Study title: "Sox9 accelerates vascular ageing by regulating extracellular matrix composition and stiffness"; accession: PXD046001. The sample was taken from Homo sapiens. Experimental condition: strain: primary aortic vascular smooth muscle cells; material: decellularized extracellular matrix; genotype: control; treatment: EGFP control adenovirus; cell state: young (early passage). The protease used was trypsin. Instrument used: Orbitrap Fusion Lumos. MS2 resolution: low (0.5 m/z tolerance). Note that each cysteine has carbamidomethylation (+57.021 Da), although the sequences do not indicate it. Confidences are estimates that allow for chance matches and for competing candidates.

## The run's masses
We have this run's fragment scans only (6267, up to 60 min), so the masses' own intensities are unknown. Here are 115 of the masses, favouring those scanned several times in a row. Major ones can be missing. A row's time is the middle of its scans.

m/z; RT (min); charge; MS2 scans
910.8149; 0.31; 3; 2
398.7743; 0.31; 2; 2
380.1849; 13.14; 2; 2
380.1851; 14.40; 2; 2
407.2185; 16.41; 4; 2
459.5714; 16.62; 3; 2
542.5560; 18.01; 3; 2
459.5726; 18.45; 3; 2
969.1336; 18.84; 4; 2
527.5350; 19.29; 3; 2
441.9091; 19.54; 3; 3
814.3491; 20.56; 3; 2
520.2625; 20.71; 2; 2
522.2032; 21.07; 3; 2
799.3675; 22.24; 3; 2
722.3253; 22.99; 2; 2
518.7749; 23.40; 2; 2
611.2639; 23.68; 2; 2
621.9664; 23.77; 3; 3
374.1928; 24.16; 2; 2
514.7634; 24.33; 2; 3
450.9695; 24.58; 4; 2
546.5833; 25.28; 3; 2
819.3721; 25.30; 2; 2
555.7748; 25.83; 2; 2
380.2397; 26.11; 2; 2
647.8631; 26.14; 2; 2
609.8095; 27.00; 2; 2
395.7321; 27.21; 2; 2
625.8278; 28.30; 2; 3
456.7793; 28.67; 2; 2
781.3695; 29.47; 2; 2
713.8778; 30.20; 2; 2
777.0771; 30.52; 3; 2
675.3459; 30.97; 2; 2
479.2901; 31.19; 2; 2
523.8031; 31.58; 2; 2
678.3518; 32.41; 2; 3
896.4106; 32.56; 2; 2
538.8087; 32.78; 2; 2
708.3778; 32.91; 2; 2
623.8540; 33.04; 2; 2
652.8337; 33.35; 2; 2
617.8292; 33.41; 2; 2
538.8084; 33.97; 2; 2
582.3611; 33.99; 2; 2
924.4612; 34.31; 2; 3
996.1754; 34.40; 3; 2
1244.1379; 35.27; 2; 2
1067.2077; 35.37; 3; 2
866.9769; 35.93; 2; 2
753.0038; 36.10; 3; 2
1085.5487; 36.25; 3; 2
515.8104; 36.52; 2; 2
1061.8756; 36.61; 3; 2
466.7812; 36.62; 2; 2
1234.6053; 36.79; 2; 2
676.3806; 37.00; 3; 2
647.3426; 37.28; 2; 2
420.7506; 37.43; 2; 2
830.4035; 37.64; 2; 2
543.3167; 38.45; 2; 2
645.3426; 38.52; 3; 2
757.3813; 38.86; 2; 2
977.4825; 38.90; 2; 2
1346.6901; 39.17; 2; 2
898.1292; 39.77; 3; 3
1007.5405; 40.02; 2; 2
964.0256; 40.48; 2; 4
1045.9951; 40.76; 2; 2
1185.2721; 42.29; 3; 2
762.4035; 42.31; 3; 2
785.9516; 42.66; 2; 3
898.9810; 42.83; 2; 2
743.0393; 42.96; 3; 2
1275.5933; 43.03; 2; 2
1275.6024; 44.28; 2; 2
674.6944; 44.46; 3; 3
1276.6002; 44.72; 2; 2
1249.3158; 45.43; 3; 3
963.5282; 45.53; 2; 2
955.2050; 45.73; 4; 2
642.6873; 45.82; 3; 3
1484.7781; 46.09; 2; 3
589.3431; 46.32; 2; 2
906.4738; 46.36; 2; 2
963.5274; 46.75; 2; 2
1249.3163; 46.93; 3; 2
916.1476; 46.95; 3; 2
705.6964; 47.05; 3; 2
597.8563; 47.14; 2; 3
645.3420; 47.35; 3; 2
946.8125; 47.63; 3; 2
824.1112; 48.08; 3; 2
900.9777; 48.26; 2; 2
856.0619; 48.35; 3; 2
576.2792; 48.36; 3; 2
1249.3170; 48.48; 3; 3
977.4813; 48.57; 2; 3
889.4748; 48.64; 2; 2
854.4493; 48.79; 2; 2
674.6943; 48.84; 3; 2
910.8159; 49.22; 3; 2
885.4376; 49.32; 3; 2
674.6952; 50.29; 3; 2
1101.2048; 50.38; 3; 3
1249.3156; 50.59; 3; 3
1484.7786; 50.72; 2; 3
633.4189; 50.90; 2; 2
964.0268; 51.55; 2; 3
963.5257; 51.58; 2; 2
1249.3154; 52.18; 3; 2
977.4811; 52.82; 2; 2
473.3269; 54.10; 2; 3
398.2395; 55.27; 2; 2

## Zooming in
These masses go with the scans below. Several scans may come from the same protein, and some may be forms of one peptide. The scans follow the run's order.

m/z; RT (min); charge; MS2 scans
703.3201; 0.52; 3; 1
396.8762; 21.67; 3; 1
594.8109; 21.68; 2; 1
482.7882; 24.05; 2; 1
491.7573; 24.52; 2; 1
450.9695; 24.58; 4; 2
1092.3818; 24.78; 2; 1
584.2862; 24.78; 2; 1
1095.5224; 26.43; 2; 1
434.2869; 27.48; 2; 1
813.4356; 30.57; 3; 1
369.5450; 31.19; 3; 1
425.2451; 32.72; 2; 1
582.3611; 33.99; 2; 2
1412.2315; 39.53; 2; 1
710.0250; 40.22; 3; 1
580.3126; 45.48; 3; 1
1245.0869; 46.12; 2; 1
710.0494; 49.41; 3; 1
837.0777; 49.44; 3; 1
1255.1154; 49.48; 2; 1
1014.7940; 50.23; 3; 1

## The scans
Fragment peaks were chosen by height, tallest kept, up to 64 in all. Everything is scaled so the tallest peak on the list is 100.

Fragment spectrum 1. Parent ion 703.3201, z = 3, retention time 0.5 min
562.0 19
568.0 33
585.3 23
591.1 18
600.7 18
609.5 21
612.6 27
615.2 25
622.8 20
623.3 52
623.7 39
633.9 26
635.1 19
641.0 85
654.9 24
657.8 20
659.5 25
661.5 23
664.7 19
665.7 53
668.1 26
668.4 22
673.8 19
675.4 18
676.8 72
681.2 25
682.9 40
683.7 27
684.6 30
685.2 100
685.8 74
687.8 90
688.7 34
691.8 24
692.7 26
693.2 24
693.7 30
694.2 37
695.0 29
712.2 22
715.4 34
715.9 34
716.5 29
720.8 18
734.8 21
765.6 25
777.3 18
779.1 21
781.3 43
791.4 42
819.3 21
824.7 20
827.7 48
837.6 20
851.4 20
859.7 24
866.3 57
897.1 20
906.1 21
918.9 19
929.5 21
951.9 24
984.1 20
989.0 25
Peptide: no confident match

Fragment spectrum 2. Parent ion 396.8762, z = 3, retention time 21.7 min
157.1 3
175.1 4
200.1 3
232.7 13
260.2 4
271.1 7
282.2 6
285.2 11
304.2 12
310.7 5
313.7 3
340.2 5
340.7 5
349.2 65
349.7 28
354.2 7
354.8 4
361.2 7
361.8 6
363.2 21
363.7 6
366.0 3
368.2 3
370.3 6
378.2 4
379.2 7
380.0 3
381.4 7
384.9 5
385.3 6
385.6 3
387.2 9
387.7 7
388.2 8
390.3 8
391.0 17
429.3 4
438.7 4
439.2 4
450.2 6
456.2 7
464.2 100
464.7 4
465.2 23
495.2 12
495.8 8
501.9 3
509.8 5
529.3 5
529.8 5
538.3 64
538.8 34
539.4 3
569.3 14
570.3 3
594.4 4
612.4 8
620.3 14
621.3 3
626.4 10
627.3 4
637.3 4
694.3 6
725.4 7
Peptide: LGRLEGVCER
Match probability: 0.99
Could also be: none in contention
Protein: EMILIN-1 (EMILIN1, Q9Y6C2)
Labelled peaks: 175.1: y1, 232.7: y3++, 285.2: b5++, 304.2: y2, 313.7: b6++, 363.2: b7++, 391.0: parent-H2O+++, 464.2: y3, 509.8: y8++, 538.3: y9++, 569.3: b5, 570.3: b5 iso1, 620.3: y5, 621.3: y5 iso1, 626.4: b6, 627.3: b6 iso1, 725.4: b7

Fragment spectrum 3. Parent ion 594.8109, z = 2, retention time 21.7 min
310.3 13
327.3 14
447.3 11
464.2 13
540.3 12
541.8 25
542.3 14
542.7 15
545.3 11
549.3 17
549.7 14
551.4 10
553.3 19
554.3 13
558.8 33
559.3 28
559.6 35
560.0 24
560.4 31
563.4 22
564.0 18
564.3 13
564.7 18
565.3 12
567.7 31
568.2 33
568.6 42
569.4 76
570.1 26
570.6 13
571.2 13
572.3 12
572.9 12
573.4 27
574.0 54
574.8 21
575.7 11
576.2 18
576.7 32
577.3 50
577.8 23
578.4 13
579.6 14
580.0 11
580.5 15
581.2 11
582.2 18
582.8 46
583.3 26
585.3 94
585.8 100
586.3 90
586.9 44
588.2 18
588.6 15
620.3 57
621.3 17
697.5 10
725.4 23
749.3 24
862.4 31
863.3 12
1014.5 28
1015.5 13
The same neutral mass as scan 2, at another charge and at about the same time. Recurring here: that scan's b5, b7, y3 and y5.
Peptide: LGRLEGVCER
Match probability: 0.99
Could also be: none in contention
Protein: EMILIN-1 (EMILIN1, Q9Y6C2)
Labelled peaks: 310.3: b3-NH3, 327.3: b3, 464.2: y3, 545.3: y4-H2O, 551.4: b5-H2O, 563.4: y4, 569.4: b5, 585.8: parent-H2O++, 620.3: y5, 621.3: y5 iso1, 725.4: b7, 749.3: y6, 862.4: y7, 863.3: y7 iso1, 1014.5: b9, 1015.5: b9 iso1

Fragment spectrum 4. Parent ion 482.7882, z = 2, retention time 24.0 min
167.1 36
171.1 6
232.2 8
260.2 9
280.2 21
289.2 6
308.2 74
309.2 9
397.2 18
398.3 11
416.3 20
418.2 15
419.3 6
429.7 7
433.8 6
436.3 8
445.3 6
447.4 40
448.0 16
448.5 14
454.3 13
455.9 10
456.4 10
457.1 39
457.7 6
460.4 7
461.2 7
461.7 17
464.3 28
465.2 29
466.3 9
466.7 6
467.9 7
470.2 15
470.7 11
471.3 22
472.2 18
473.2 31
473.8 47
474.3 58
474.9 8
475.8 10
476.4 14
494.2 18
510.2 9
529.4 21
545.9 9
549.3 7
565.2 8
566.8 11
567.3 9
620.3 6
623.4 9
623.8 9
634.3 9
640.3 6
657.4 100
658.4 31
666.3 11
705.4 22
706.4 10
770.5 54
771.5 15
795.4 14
Peptide: HGLKEPKR
Match probability: 0.90
Could also be: none in contention
Protein: Nuclear receptor subfamily 4 group A member 2 (NR4A2, P43354) (or a close relative)
Labelled peaks: 167.1: a2, 280.2: a3, 308.2: b3, 418.2: b4-H2O, 436.3: b4, 473.8: parent-H2O++, 529.4: y4, 565.2: b5, 640.3: y5-NH3, 657.4: y5, 658.4: y5 iso1, 770.5: y6, 771.5: y6 iso1

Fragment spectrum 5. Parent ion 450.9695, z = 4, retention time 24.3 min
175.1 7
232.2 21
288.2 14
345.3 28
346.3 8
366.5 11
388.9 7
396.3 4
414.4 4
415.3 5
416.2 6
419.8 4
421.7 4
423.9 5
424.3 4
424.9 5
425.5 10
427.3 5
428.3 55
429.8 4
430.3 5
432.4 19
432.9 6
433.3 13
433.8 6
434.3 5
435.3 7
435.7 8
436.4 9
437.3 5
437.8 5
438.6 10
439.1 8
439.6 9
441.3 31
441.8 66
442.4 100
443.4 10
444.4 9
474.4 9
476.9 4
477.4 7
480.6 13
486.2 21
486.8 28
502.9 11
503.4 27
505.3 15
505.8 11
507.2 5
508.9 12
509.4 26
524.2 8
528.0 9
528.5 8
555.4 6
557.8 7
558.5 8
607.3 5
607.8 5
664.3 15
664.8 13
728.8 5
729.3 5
Peptide: ESAGCLEASVTFNLFR
Match probability: 0.90
Could also be: none in contention
Protein: Interferon lambda-1 (IFNL1, Q8IU54)
Labelled peaks: 175.1: y1, 288.2: b3, 345.3: b4, 435.3: y3, 502.9: b10++, 505.3: b5, 528.0: y9++

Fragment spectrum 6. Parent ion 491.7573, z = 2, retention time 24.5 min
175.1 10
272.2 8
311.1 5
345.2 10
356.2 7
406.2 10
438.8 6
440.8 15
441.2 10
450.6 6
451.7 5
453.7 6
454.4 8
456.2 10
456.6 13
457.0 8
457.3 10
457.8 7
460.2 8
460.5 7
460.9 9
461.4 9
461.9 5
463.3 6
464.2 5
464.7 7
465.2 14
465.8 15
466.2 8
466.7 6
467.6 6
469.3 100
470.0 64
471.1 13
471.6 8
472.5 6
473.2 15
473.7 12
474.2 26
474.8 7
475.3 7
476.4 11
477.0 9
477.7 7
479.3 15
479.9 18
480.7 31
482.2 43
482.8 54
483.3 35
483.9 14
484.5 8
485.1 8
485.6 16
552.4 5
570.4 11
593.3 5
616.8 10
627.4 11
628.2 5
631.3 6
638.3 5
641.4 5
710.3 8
Peptide: [-17.0265]-QGPESRLGR
Match probability: 0.80
Could also be: none in contention
Protein: E3 ubiquitin/ISG15 ligase TRIM25 (TRIM25, Q14258), if the peptide is right
Labelled peaks: 175.1: y1, 345.2: y3, 465.2: b5-NH3, 482.2: b5, 482.8: parent-H2O++, 570.4: y5-H2O, 638.3: b6

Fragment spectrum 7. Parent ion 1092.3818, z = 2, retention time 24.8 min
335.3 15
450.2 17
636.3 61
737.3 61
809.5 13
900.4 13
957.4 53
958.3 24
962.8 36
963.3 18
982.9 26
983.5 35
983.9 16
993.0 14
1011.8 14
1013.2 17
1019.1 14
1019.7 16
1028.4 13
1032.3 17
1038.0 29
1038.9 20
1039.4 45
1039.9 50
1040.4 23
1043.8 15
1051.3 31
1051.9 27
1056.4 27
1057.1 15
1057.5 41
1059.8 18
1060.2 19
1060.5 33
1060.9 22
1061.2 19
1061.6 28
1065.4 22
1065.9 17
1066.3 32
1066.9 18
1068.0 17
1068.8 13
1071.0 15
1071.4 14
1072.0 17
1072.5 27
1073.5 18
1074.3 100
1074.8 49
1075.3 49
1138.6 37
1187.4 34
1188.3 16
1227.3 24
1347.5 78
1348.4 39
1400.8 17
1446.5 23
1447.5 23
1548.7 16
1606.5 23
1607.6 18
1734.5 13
Peptide: CVNGM[+15.9949]CVCDDGYTGEDCR
Match probability: 0.99
Could also be: none in contention
Protein: Tenascin (TNC, P24821)
Labelled peaks: 335.3: y2, 450.2: y3, 636.3: y5, 737.3: y6, 900.4: y7, 957.4: y8, 958.3: y8 iso1, 962.8: y16++, 1072.5: y9, 1073.5: y9 iso1, 1187.4: y10, 1188.3: y10 iso1, 1227.3: b10, 1347.5: y11, 1348.4: y11 iso1, 1446.5: y12, 1447.5: b12, 1548.7: b13, 1606.5: y13, 1607.6: y13 iso1, 1734.5: b15

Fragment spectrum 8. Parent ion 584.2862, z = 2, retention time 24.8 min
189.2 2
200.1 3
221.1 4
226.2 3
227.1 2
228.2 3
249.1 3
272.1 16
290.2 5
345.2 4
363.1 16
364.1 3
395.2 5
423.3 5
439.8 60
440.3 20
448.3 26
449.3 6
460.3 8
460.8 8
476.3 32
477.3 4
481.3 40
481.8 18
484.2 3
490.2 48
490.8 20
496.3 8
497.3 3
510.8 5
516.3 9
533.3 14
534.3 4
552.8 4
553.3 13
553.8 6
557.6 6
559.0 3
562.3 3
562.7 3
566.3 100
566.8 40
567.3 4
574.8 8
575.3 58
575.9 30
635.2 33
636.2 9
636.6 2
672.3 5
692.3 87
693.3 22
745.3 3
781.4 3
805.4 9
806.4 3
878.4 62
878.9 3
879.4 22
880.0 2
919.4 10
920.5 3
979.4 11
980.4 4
Peptide: M[+15.9949]TLNVMTWR
Match probability: 0.90
Could also be: M[+15.9949]TNLVMTWR (prob. 0.05)
The peaks leave doubt about the order of one residue pair.
Protein: Zinc finger SWIM domain-containing protein 4 (ZSWIM4, Q9H7M6)
Labelled peaks (top candidate): 221.1: a2, 249.1: b2, 448.3: a4, 460.3: y7++, 476.3: b4, 477.3: b4 iso1, 510.8: y8++, 692.3: y5, 693.3: y5 iso1, 919.4: y7, 920.5: y7 iso1

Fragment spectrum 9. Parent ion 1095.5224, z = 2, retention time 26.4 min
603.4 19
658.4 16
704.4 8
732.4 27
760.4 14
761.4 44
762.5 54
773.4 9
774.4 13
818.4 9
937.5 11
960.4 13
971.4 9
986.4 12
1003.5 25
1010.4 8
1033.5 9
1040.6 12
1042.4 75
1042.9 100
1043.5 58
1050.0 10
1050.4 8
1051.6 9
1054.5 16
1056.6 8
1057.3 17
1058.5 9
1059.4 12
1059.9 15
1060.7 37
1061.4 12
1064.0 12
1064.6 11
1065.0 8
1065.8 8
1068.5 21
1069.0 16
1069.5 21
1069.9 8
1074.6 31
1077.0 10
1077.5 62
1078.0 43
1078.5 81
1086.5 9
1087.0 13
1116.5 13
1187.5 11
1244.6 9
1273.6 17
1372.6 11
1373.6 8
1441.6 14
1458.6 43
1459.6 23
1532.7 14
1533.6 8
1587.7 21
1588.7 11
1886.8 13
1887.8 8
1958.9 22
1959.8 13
Peptide: FRGLEEGQAQAGQCPSLEGR
Match probability: 0.99
Could also be: none in contention
Protein: EMILIN-1 (EMILIN1, Q9Y6C2)
Labelled peaks: 603.4: b5, 658.4: y6, 704.4: a6, 732.4: b6, 761.4: a7, 818.4: y7, 960.4: a9, 986.4: y9-NH3, 1003.5: y9, 1056.6: y10-H2O, 1074.6: y10, 1086.5: parent-H2O++, 1116.5: b10, 1187.5: b11, 1244.6: b12, 1273.6: y12, 1372.6: b13, 1373.6: b13 iso1, 1458.6: y14, 1459.6: y14 iso1, 1532.7: b14, 1533.6: b14 iso1, 1587.7: y15, 1588.7: y15 iso1, 1886.8: y18, 1887.8: y18 iso1, 1958.9: b18, 1959.8: b18 iso1

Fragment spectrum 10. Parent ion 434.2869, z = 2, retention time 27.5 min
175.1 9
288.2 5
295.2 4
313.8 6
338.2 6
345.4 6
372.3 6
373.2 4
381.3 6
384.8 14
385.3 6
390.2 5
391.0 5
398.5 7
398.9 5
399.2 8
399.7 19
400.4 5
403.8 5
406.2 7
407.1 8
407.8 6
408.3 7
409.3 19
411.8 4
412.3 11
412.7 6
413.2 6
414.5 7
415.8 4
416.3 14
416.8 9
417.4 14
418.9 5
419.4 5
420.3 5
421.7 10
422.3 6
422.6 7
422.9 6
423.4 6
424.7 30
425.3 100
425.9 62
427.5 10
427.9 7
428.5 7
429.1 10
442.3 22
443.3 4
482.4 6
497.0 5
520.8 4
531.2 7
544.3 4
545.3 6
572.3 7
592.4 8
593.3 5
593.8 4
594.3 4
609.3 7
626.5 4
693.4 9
Peptide: unidentified

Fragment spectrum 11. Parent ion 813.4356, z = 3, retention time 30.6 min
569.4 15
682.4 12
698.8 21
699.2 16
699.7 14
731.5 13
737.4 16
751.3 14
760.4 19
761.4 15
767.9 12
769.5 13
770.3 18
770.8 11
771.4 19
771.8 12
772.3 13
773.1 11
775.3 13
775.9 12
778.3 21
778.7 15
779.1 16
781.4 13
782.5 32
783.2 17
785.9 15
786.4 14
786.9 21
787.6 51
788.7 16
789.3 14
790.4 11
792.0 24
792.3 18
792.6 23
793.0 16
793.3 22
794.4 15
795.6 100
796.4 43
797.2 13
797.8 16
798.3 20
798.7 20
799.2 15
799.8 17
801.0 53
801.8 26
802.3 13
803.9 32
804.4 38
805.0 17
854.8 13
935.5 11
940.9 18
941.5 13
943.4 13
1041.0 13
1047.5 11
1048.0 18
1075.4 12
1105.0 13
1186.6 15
Peptide: VKQYLVTYTPVAGGETQEVTVR
Match probability: 0.60
Could also be: none in contention
Protein: Collagen alpha-1(XII) chain (COL12A1, Q99715), if the peptide is right
Labelled peaks: 682.4: b12++, 731.5: b6 or y6, 803.9: y15++ or b15++, 854.8: b16++ or y16++, 1075.4: y10

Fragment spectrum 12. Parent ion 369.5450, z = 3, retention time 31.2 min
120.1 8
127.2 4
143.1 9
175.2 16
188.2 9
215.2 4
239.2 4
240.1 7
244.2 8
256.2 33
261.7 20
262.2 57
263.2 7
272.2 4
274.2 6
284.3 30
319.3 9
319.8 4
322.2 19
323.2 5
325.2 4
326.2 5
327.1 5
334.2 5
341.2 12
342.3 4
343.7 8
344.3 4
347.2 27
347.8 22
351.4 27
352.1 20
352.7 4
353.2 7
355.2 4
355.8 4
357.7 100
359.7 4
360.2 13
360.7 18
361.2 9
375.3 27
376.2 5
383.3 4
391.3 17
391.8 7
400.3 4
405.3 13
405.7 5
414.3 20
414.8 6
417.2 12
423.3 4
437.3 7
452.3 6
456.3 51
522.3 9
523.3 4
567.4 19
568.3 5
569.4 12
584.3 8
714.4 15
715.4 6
Peptide: EKLVDFLSR
Match probability: 0.99
Could also be: none in contention
Protein: Collagen alpha-3(VI) chain (COL6A3, P12111)
Labelled peaks: 120.1: imm. F, 175.2: y1, 188.2: y3++, 240.1: b2-H2O, 261.7: y4++, 262.2: y2, 284.3: b5-H2O++, 319.3: y5++, 357.7: b6-H2O++, 375.3: y3, 376.2: y3 iso1, 414.3: b7-H2O++, 423.3: b7++, 452.3: b4-H2O, 522.3: y4, 523.3: y4 iso1, 567.4: b5-H2O, 714.4: b6-H2O

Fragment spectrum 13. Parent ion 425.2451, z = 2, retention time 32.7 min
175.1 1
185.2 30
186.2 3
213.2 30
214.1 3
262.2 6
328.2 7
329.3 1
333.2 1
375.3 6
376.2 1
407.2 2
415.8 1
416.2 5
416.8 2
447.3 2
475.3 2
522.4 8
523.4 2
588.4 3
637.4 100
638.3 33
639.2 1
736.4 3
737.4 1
Compared with scan 12, the neutral mass is about 257.14 Da lighter. Recurring here: that scan's y1, y2, y3 and y4.
Peptide: LVDFLSR
Match probability: 0.99
Could also be: none in contention
Protein: Collagen alpha-3(VI) chain (COL6A3, P12111)
Labelled peaks: 175.1: y1, 185.2: a2, 213.2: b2, 262.2: y2, 328.2: b3, 375.3: y3, 376.2: y3 iso1, 416.2: parent-H2O++, 475.3: b4, 522.4: y4, 523.4: y4 iso1, 588.4: b5, 637.4: y5, 638.3: y5 iso1, 736.4: y6, 737.4: y6 iso1

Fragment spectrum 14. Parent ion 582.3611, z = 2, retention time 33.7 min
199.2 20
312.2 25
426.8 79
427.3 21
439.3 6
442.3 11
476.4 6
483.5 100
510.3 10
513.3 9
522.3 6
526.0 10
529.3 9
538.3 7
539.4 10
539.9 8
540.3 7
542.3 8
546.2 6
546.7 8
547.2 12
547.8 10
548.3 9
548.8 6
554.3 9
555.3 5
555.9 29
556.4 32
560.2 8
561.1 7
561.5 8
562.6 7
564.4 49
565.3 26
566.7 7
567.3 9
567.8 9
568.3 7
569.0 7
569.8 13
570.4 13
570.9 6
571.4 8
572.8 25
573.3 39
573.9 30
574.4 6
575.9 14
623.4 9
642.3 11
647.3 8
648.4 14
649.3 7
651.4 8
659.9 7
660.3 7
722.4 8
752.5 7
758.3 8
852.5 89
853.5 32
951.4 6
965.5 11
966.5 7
Peptide: VVIRTLSTFK
Match probability: 0.65
Could also be: none in contention
Protein: Fatty acid-binding protein, brain (FABP7, O15540), if the peptide is right
Labelled peaks: 199.2: b2, 312.2: b3, 426.8: y7++, 483.5: y8++, 573.3: parent-H2O++, 752.5: b7-NH3, 852.5: y7, 853.5: y7 iso1, 965.5: y8, 966.5: y8 iso1

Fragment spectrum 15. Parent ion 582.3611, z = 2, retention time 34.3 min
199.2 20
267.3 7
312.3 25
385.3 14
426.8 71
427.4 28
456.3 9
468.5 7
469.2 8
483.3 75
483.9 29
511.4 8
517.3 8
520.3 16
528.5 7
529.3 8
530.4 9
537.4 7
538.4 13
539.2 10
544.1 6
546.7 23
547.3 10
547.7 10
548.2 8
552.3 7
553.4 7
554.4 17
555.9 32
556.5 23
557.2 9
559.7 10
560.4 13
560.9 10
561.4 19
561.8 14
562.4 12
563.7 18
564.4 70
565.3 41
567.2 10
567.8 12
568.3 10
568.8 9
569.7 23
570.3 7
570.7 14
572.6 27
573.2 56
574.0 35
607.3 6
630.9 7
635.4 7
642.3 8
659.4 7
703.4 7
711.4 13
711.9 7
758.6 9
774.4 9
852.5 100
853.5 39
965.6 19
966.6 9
Peptide: VVIRTLSTFK
Match probability: 0.80
Could also be: none in contention
Protein: Fatty acid-binding protein, brain (FABP7, O15540), if the peptide is right
Labelled peaks: 199.2: b2, 312.3: b3, 385.3: b7++, 426.8: y7++, 468.5: b4, 483.3: y8++, 552.3: b5-NH3, 573.2: parent-H2O++, 852.5: y7, 853.5: y7 iso1, 965.6: y8, 966.6: y8 iso1

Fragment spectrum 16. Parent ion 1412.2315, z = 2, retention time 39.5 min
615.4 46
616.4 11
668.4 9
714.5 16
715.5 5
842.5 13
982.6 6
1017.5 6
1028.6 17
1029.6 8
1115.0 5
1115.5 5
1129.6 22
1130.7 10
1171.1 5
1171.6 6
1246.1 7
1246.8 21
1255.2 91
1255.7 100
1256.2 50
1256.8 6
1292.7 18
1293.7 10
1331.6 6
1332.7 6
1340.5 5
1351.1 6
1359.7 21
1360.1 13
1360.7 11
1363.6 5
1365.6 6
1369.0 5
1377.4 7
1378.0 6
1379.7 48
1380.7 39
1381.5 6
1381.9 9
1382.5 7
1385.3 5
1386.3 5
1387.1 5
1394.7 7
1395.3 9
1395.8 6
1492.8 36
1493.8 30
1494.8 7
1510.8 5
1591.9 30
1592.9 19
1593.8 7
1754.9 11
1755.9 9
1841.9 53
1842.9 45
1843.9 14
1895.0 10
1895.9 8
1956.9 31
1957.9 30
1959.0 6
Peptide: WQPAIATVDSYVISYTGEKVPEITR
Match probability: 0.99
Could also be: none in contention
Protein: Tenascin (TNC, P24821)
Labelled peaks: 615.4: y5, 616.4: y5 iso1, 714.5: y6, 715.5: y6 iso1, 842.5: y7, 982.6: b9, 1028.6: y9, 1029.6: y9 iso1, 1129.6: y10, 1130.7: y10 iso1, 1171.1: y21++, 1255.2: y23++, 1292.7: y11, 1293.7: y11 iso1, 1331.6: b12, 1332.7: b12 iso1, 1379.7: y12, 1380.7: y12 iso1, 1492.8: y13, 1493.8: y13 iso1, 1591.9: y14, 1592.9: y14 iso1, 1754.9: y15, 1755.9: y15 iso1, 1841.9: y16, 1842.9: y16 iso1, 1956.9: y17, 1957.9: y17 iso1

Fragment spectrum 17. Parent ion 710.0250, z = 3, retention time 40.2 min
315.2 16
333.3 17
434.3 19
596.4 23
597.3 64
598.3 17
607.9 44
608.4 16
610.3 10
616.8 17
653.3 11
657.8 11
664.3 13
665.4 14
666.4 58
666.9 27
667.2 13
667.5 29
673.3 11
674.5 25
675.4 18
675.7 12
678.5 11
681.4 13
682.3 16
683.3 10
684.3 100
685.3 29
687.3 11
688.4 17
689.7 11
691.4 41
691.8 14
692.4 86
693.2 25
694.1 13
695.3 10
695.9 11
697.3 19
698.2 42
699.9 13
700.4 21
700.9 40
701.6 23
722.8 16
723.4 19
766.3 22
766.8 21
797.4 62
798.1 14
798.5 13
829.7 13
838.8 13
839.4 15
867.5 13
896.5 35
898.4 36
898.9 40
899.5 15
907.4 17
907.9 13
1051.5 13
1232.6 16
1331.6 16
Compared with scan 16, this peptide measures about 695.40 Da lighter. The peaks in common include that scan's b12. Shifted by that mass: scan 16's y9 to 333.3 (y3 here), y10 to 434.3 (y4 here), y11 to 597.3 (y5 here), y12 to 684.3 (y6 here), y13 to 797.4 (y7 here).
Peptide: WQPAIATVDSYVISYTGEK
Match probability: 0.99
Could also be: none in contention
Protein: Tenascin (TNC, P24821)
Labelled peaks: 315.2: b2, 333.3: y3, 434.3: y4, 596.4: b5, 597.3: y5, 598.3: y5 iso1, 607.9: b11-H2O++, 616.8: b11++, 666.4: b12++, 684.3: y6, 685.3: y6 iso1, 766.3: b14++, 797.4: y7, 867.5: b8, 896.5: y8, 898.9: b16++, 907.4: y17++, 1051.5: b10-H2O, 1232.6: b11, 1331.6: b12

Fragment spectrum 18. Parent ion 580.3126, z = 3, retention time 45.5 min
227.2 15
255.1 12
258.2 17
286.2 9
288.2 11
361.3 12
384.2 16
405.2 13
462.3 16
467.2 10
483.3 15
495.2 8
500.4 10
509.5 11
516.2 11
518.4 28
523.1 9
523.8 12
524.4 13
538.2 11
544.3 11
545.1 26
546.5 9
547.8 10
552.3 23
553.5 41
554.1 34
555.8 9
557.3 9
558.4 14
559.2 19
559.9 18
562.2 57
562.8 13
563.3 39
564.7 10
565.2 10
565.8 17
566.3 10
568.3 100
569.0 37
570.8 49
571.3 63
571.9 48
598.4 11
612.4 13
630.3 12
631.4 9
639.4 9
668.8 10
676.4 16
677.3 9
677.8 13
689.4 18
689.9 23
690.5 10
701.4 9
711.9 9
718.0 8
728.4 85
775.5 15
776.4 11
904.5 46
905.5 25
Peptide: FAAATKSFVKQVGDGGR
Match probability: 0.90
Could also be: none in contention
Protein: Pejvakin (PJVK, Q0ZLH3)
Labelled peaks: 361.3: b4, 462.3: b5 or b9++, 639.4: y12++, 689.9: y13++

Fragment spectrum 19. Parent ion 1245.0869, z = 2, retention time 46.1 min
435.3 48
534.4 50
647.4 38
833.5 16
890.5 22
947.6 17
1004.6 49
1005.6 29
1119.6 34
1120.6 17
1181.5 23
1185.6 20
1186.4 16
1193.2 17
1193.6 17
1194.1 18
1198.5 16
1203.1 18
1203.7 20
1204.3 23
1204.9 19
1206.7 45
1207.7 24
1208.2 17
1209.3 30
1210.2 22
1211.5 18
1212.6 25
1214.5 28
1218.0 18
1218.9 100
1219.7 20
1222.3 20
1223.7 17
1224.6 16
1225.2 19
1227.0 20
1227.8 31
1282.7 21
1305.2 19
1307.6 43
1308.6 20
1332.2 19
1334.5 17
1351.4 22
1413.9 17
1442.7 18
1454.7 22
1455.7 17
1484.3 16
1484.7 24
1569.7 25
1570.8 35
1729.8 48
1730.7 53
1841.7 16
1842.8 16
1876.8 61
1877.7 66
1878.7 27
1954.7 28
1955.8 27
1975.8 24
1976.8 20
Peptide: AEALEVFCDM[+15.9949]TSDGGGWIVFLR
Match probability: 0.90
Could also be: none in contention
Protein: Tenascin (TNC, P24821)
Labelled peaks: 435.3: y3, 534.4: y4, 647.4: y5, 833.5: y6, 890.5: y7, 947.6: y8, 1004.6: y9, 1005.6: y9 iso1, 1119.6: y10, 1120.6: y10 iso1, 1206.7: y11, 1207.7: y11 iso1, 1209.3: y21++, 1307.6: y12, 1308.6: y12 iso1, 1454.7: y13, 1455.7: y13 iso1, 1569.7: y14, 1729.8: y15, 1730.7: y15 iso1, 1876.8: y16, 1877.7: y16 iso1, 1975.8: y17, 1976.8: y17 iso1

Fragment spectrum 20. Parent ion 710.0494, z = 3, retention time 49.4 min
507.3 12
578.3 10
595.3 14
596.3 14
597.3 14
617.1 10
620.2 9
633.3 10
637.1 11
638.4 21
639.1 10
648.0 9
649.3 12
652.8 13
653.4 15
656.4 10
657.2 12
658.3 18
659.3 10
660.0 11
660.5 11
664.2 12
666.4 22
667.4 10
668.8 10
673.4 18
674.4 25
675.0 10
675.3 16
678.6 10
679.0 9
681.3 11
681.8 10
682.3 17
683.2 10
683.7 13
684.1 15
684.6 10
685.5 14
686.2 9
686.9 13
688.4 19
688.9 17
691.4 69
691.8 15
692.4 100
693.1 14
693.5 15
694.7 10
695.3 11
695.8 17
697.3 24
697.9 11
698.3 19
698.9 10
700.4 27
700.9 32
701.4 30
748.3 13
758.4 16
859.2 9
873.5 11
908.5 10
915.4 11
Peptide: ADIVFLVDGSYSIGIANFVK
Match probability: 0.90
Could also be: none in contention
Protein: Collagen alpha-1(XII) chain (COL12A1, Q99715)
Labelled peaks: 507.3: y4, 578.3: y5, 691.4: y6, 748.3: y7, 758.4: b7, 873.5: b8

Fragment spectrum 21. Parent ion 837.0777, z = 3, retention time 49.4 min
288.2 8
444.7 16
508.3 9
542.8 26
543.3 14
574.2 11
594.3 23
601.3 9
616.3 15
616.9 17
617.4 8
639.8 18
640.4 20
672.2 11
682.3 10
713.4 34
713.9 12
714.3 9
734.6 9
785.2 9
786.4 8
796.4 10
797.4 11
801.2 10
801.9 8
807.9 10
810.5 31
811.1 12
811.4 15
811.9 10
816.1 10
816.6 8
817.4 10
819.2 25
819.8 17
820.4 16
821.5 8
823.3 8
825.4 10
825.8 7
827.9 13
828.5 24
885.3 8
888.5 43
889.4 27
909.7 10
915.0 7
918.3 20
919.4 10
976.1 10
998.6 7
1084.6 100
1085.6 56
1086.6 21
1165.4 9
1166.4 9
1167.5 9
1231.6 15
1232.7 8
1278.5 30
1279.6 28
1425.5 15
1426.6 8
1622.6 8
Peptide: AQGQDGDFVSCIFPVPQLFDLR
Match probability: 0.90
Could also be: none in contention
Protein: Collagen alpha-1(XVI) chain (COL16A1, Q07092)
Labelled peaks: 288.2: y2, 444.7: y7++, 542.8: y9++, 574.2: b11-H2O++, 616.3: y10++, 639.8: b12++, 672.2: b7, 713.4: b13++, 796.4: y13++, 801.2: b8-H2O, 819.2: b8, 888.5: y7, 889.4: y7 iso1, 915.0: b17-H2O++, 918.3: b9, 1084.6: y9, 1085.6: y9 iso1, 1165.4: b11, 1231.6: y10, 1232.7: y10 iso1, 1278.5: b12, 1279.6: b12 iso1, 1425.5: b13, 1426.6: b13 iso1

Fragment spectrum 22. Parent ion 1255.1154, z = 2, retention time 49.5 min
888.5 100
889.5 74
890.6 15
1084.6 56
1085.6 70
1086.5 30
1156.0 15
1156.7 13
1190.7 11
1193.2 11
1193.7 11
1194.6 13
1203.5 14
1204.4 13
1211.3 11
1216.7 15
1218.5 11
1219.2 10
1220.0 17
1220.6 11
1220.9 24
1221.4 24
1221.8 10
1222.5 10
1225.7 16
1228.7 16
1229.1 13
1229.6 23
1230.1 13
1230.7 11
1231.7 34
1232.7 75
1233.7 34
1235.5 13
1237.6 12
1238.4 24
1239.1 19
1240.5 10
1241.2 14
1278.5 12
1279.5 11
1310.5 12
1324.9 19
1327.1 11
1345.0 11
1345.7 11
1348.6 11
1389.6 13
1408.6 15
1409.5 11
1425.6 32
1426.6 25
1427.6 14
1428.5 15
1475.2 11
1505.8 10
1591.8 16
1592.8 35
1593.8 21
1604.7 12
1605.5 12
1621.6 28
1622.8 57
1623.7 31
The same neutral mass as scan 21, at another charge and at about the same time. Recurring here: scan 21's b12, b13, y7, y9 and y10.
Peptide: AQGQDGDFVSCIFPVPQLFDLR
Match probability: 0.90
Could also be: none in contention
Protein: Collagen alpha-1(XVI) chain (COL16A1, Q07092)
Labelled peaks: 888.5: y7, 1084.6: y9, 1231.7: y10, 1278.5: b12, 1279.5: b12 iso1, 1408.6: b13-NH3, 1409.5: b13-NH3 iso1, 1425.6: b13, 1426.6: b13 iso1, 1591.8: y13, 1604.7: b15-NH3, 1605.5: b15-NH3 iso1, 1621.6: b15

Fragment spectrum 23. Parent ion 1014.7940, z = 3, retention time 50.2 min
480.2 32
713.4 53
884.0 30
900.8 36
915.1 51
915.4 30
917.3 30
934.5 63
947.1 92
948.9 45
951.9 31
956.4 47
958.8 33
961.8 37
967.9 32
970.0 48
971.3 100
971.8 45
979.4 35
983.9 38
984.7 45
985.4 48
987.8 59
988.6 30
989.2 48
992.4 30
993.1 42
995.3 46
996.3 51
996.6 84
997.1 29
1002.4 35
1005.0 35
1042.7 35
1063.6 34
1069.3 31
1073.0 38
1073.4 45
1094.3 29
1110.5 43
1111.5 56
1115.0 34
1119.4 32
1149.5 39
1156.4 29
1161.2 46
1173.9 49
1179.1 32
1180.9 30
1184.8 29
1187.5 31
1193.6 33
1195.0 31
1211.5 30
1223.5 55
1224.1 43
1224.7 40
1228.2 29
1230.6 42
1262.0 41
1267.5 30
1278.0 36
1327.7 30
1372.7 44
Peptide: VQFMYGEDPSNAMPVIFGKSSCSEFSK
Match probability: 0.60
Could also be: none in contention
Protein: Dedicator of cytokinesis protein 7 (DOCK7, Q96N67), if the peptide is right
Labelled peaks: 988.6: y18++, 992.4: b18++, 1094.3: y20++, 1187.5: y22++, 1223.5: b22++, 1267.5: b23++

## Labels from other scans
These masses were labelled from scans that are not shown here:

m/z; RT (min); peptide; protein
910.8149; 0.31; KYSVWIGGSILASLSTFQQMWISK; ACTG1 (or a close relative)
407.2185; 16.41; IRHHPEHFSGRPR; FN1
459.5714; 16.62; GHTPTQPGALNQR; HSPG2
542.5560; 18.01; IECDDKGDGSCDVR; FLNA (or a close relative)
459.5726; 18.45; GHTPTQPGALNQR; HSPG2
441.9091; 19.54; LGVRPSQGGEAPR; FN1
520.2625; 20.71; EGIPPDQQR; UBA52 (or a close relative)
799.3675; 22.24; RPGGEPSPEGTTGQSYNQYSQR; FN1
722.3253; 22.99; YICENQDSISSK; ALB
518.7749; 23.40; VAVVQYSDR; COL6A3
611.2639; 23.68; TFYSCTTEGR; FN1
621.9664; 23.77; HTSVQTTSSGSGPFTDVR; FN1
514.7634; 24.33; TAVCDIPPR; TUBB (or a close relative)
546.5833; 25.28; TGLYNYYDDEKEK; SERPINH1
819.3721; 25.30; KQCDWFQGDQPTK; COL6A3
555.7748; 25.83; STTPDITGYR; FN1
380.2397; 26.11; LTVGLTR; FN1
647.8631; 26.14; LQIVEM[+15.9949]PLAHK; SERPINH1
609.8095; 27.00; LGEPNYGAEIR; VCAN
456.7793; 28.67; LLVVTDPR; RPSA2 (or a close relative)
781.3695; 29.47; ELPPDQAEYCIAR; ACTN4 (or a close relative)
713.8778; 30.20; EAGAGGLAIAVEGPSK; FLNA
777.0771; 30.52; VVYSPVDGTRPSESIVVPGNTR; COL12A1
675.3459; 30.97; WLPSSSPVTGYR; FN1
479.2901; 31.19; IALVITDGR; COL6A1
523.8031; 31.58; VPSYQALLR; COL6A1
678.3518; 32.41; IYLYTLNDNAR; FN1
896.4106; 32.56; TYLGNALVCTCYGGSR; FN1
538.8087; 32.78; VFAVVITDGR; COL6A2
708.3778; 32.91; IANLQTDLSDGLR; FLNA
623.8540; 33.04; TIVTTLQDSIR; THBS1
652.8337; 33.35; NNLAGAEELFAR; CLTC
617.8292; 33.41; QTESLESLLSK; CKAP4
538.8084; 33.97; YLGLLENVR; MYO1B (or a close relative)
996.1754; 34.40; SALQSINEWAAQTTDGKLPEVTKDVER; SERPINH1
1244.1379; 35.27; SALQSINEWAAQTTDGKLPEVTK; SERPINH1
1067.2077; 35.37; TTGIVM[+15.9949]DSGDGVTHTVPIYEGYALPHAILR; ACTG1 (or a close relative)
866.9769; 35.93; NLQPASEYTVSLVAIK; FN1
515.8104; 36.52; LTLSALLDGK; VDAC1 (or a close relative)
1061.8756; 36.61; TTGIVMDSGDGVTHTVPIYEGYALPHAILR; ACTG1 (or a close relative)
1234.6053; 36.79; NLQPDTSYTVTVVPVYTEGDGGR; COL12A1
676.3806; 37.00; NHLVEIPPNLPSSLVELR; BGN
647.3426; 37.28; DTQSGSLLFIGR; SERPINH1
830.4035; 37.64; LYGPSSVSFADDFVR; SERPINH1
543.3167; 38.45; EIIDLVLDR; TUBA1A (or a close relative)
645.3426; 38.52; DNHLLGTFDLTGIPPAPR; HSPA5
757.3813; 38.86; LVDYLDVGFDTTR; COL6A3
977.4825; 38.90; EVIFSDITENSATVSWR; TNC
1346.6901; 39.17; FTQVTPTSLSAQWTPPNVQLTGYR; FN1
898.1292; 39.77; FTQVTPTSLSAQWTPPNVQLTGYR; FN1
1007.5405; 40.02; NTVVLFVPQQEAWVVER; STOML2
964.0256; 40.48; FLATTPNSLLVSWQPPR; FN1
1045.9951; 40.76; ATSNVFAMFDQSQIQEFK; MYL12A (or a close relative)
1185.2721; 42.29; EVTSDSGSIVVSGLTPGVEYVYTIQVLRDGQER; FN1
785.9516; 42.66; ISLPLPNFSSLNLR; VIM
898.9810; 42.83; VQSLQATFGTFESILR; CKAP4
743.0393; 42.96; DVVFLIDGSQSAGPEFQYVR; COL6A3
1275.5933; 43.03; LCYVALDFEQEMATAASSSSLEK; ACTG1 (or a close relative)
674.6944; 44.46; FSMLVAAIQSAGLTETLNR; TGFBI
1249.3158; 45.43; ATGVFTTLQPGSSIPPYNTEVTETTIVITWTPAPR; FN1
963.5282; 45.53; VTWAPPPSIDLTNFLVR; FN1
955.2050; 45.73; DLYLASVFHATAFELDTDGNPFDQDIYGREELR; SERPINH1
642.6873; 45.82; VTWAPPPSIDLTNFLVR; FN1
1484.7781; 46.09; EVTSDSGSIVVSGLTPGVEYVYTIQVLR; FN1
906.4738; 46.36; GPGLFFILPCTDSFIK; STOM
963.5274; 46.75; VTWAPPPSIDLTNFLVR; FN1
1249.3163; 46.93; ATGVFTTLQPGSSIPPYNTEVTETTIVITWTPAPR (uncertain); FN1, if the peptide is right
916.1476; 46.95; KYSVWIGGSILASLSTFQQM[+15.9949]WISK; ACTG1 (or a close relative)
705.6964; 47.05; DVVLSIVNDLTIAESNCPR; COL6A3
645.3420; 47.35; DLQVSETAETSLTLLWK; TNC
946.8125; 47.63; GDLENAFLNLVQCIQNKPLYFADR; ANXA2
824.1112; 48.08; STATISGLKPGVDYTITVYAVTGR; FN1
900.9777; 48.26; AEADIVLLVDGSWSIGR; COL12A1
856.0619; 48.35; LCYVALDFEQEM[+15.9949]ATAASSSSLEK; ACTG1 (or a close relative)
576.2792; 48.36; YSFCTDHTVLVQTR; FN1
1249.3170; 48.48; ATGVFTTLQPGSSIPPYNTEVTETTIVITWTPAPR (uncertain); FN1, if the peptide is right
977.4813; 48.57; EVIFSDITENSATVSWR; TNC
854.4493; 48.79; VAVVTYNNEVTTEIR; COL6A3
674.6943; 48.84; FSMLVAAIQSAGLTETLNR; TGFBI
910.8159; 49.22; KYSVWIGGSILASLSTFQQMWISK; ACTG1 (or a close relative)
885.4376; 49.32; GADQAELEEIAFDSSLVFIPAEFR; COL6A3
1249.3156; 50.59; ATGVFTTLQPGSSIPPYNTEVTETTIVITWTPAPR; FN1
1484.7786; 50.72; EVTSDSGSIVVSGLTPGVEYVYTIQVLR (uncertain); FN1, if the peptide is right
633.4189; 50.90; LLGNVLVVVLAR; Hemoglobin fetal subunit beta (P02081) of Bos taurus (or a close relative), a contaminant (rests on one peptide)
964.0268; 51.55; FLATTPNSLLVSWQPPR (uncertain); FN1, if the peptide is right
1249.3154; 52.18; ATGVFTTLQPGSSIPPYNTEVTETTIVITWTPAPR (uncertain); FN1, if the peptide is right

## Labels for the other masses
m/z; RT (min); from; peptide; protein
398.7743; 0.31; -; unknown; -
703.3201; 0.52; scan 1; unknown; -
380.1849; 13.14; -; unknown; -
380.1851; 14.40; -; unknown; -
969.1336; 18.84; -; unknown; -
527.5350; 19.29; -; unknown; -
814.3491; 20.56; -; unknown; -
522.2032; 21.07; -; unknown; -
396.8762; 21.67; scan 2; LGRLEGVCER; EMILIN1
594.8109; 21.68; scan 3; LGRLEGVCER; EMILIN1
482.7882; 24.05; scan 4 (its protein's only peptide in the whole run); HGLKEPKR; NR4A2 (or a close relative) (rests on one peptide)
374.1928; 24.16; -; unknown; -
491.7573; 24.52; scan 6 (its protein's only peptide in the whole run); [-17.0265]-QGPESRLGR (uncertain); TRIM25, if the peptide is right (rests on one peptide)
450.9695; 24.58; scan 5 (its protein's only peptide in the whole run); ESAGCLEASVTFNLFR; IFNL1 (rests on one peptide)
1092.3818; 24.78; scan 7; CVNGM[+15.9949]CVCDDGYTGEDCR; TNC
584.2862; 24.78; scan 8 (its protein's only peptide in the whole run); M[+15.9949]TLNVMTWR; ZSWIM4 (rests on one peptide)
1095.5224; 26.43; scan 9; FRGLEEGQAQAGQCPSLEGR; EMILIN1
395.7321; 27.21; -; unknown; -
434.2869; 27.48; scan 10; unknown; -
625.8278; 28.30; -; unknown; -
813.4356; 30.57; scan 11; VKQYLVTYTPVAGGETQEVTVR (uncertain); COL12A1, if the peptide is right
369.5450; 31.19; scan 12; EKLVDFLSR; COL6A3
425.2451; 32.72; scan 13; LVDFLSR; COL6A3
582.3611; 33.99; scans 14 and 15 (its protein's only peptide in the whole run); VVIRTLSTFK (uncertain); FABP7, if the peptide is right (rests on one peptide)
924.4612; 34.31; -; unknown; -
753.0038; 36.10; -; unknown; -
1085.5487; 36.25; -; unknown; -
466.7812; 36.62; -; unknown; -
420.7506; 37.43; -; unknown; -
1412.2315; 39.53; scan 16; WQPAIATVDSYVISYTGEKVPEITR; TNC
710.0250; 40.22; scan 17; WQPAIATVDSYVISYTGEK; TNC
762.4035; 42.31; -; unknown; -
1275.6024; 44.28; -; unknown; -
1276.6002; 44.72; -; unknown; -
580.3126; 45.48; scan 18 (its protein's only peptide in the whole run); FAAATKSFVKQVGDGGR; PJVK (rests on one peptide)
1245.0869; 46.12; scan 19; AEALEVFCDM[+15.9949]TSDGGGWIVFLR; TNC
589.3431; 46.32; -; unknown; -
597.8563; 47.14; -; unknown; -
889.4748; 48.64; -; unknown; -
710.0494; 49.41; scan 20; ADIVFLVDGSYSIGIANFVK; COL12A1
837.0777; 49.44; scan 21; AQGQDGDFVSCIFPVPQLFDLR; COL16A1
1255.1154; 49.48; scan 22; AQGQDGDFVSCIFPVPQLFDLR; COL16A1
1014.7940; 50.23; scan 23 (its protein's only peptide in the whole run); VQFMYGEDPSNAMPVIFGKSSCSEFSK (uncertain); DOCK7, if the peptide is right (rests on one peptide)
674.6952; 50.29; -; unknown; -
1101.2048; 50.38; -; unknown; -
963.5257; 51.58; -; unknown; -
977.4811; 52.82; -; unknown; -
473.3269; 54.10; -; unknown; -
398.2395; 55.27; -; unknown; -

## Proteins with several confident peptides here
- Scans 2, 3 and 9: 2 peptides of EMILIN-1 (EMILIN1, Q9Y6C2). These scans cover residues 707-736 of its 1016 residues.
- Scans 7, 16, 17 and 19: 4 peptides of Tenascin (TNC, P24821). These scans cover residues 480-497, 1819-1843 and 2007-2028 of its 2201 residues.
- Scans 12 and 13: 2 peptides of Collagen alpha-3(VI) chain (COL6A3, P12111). These scans cover residues 2696-2704 of its 3177 residues.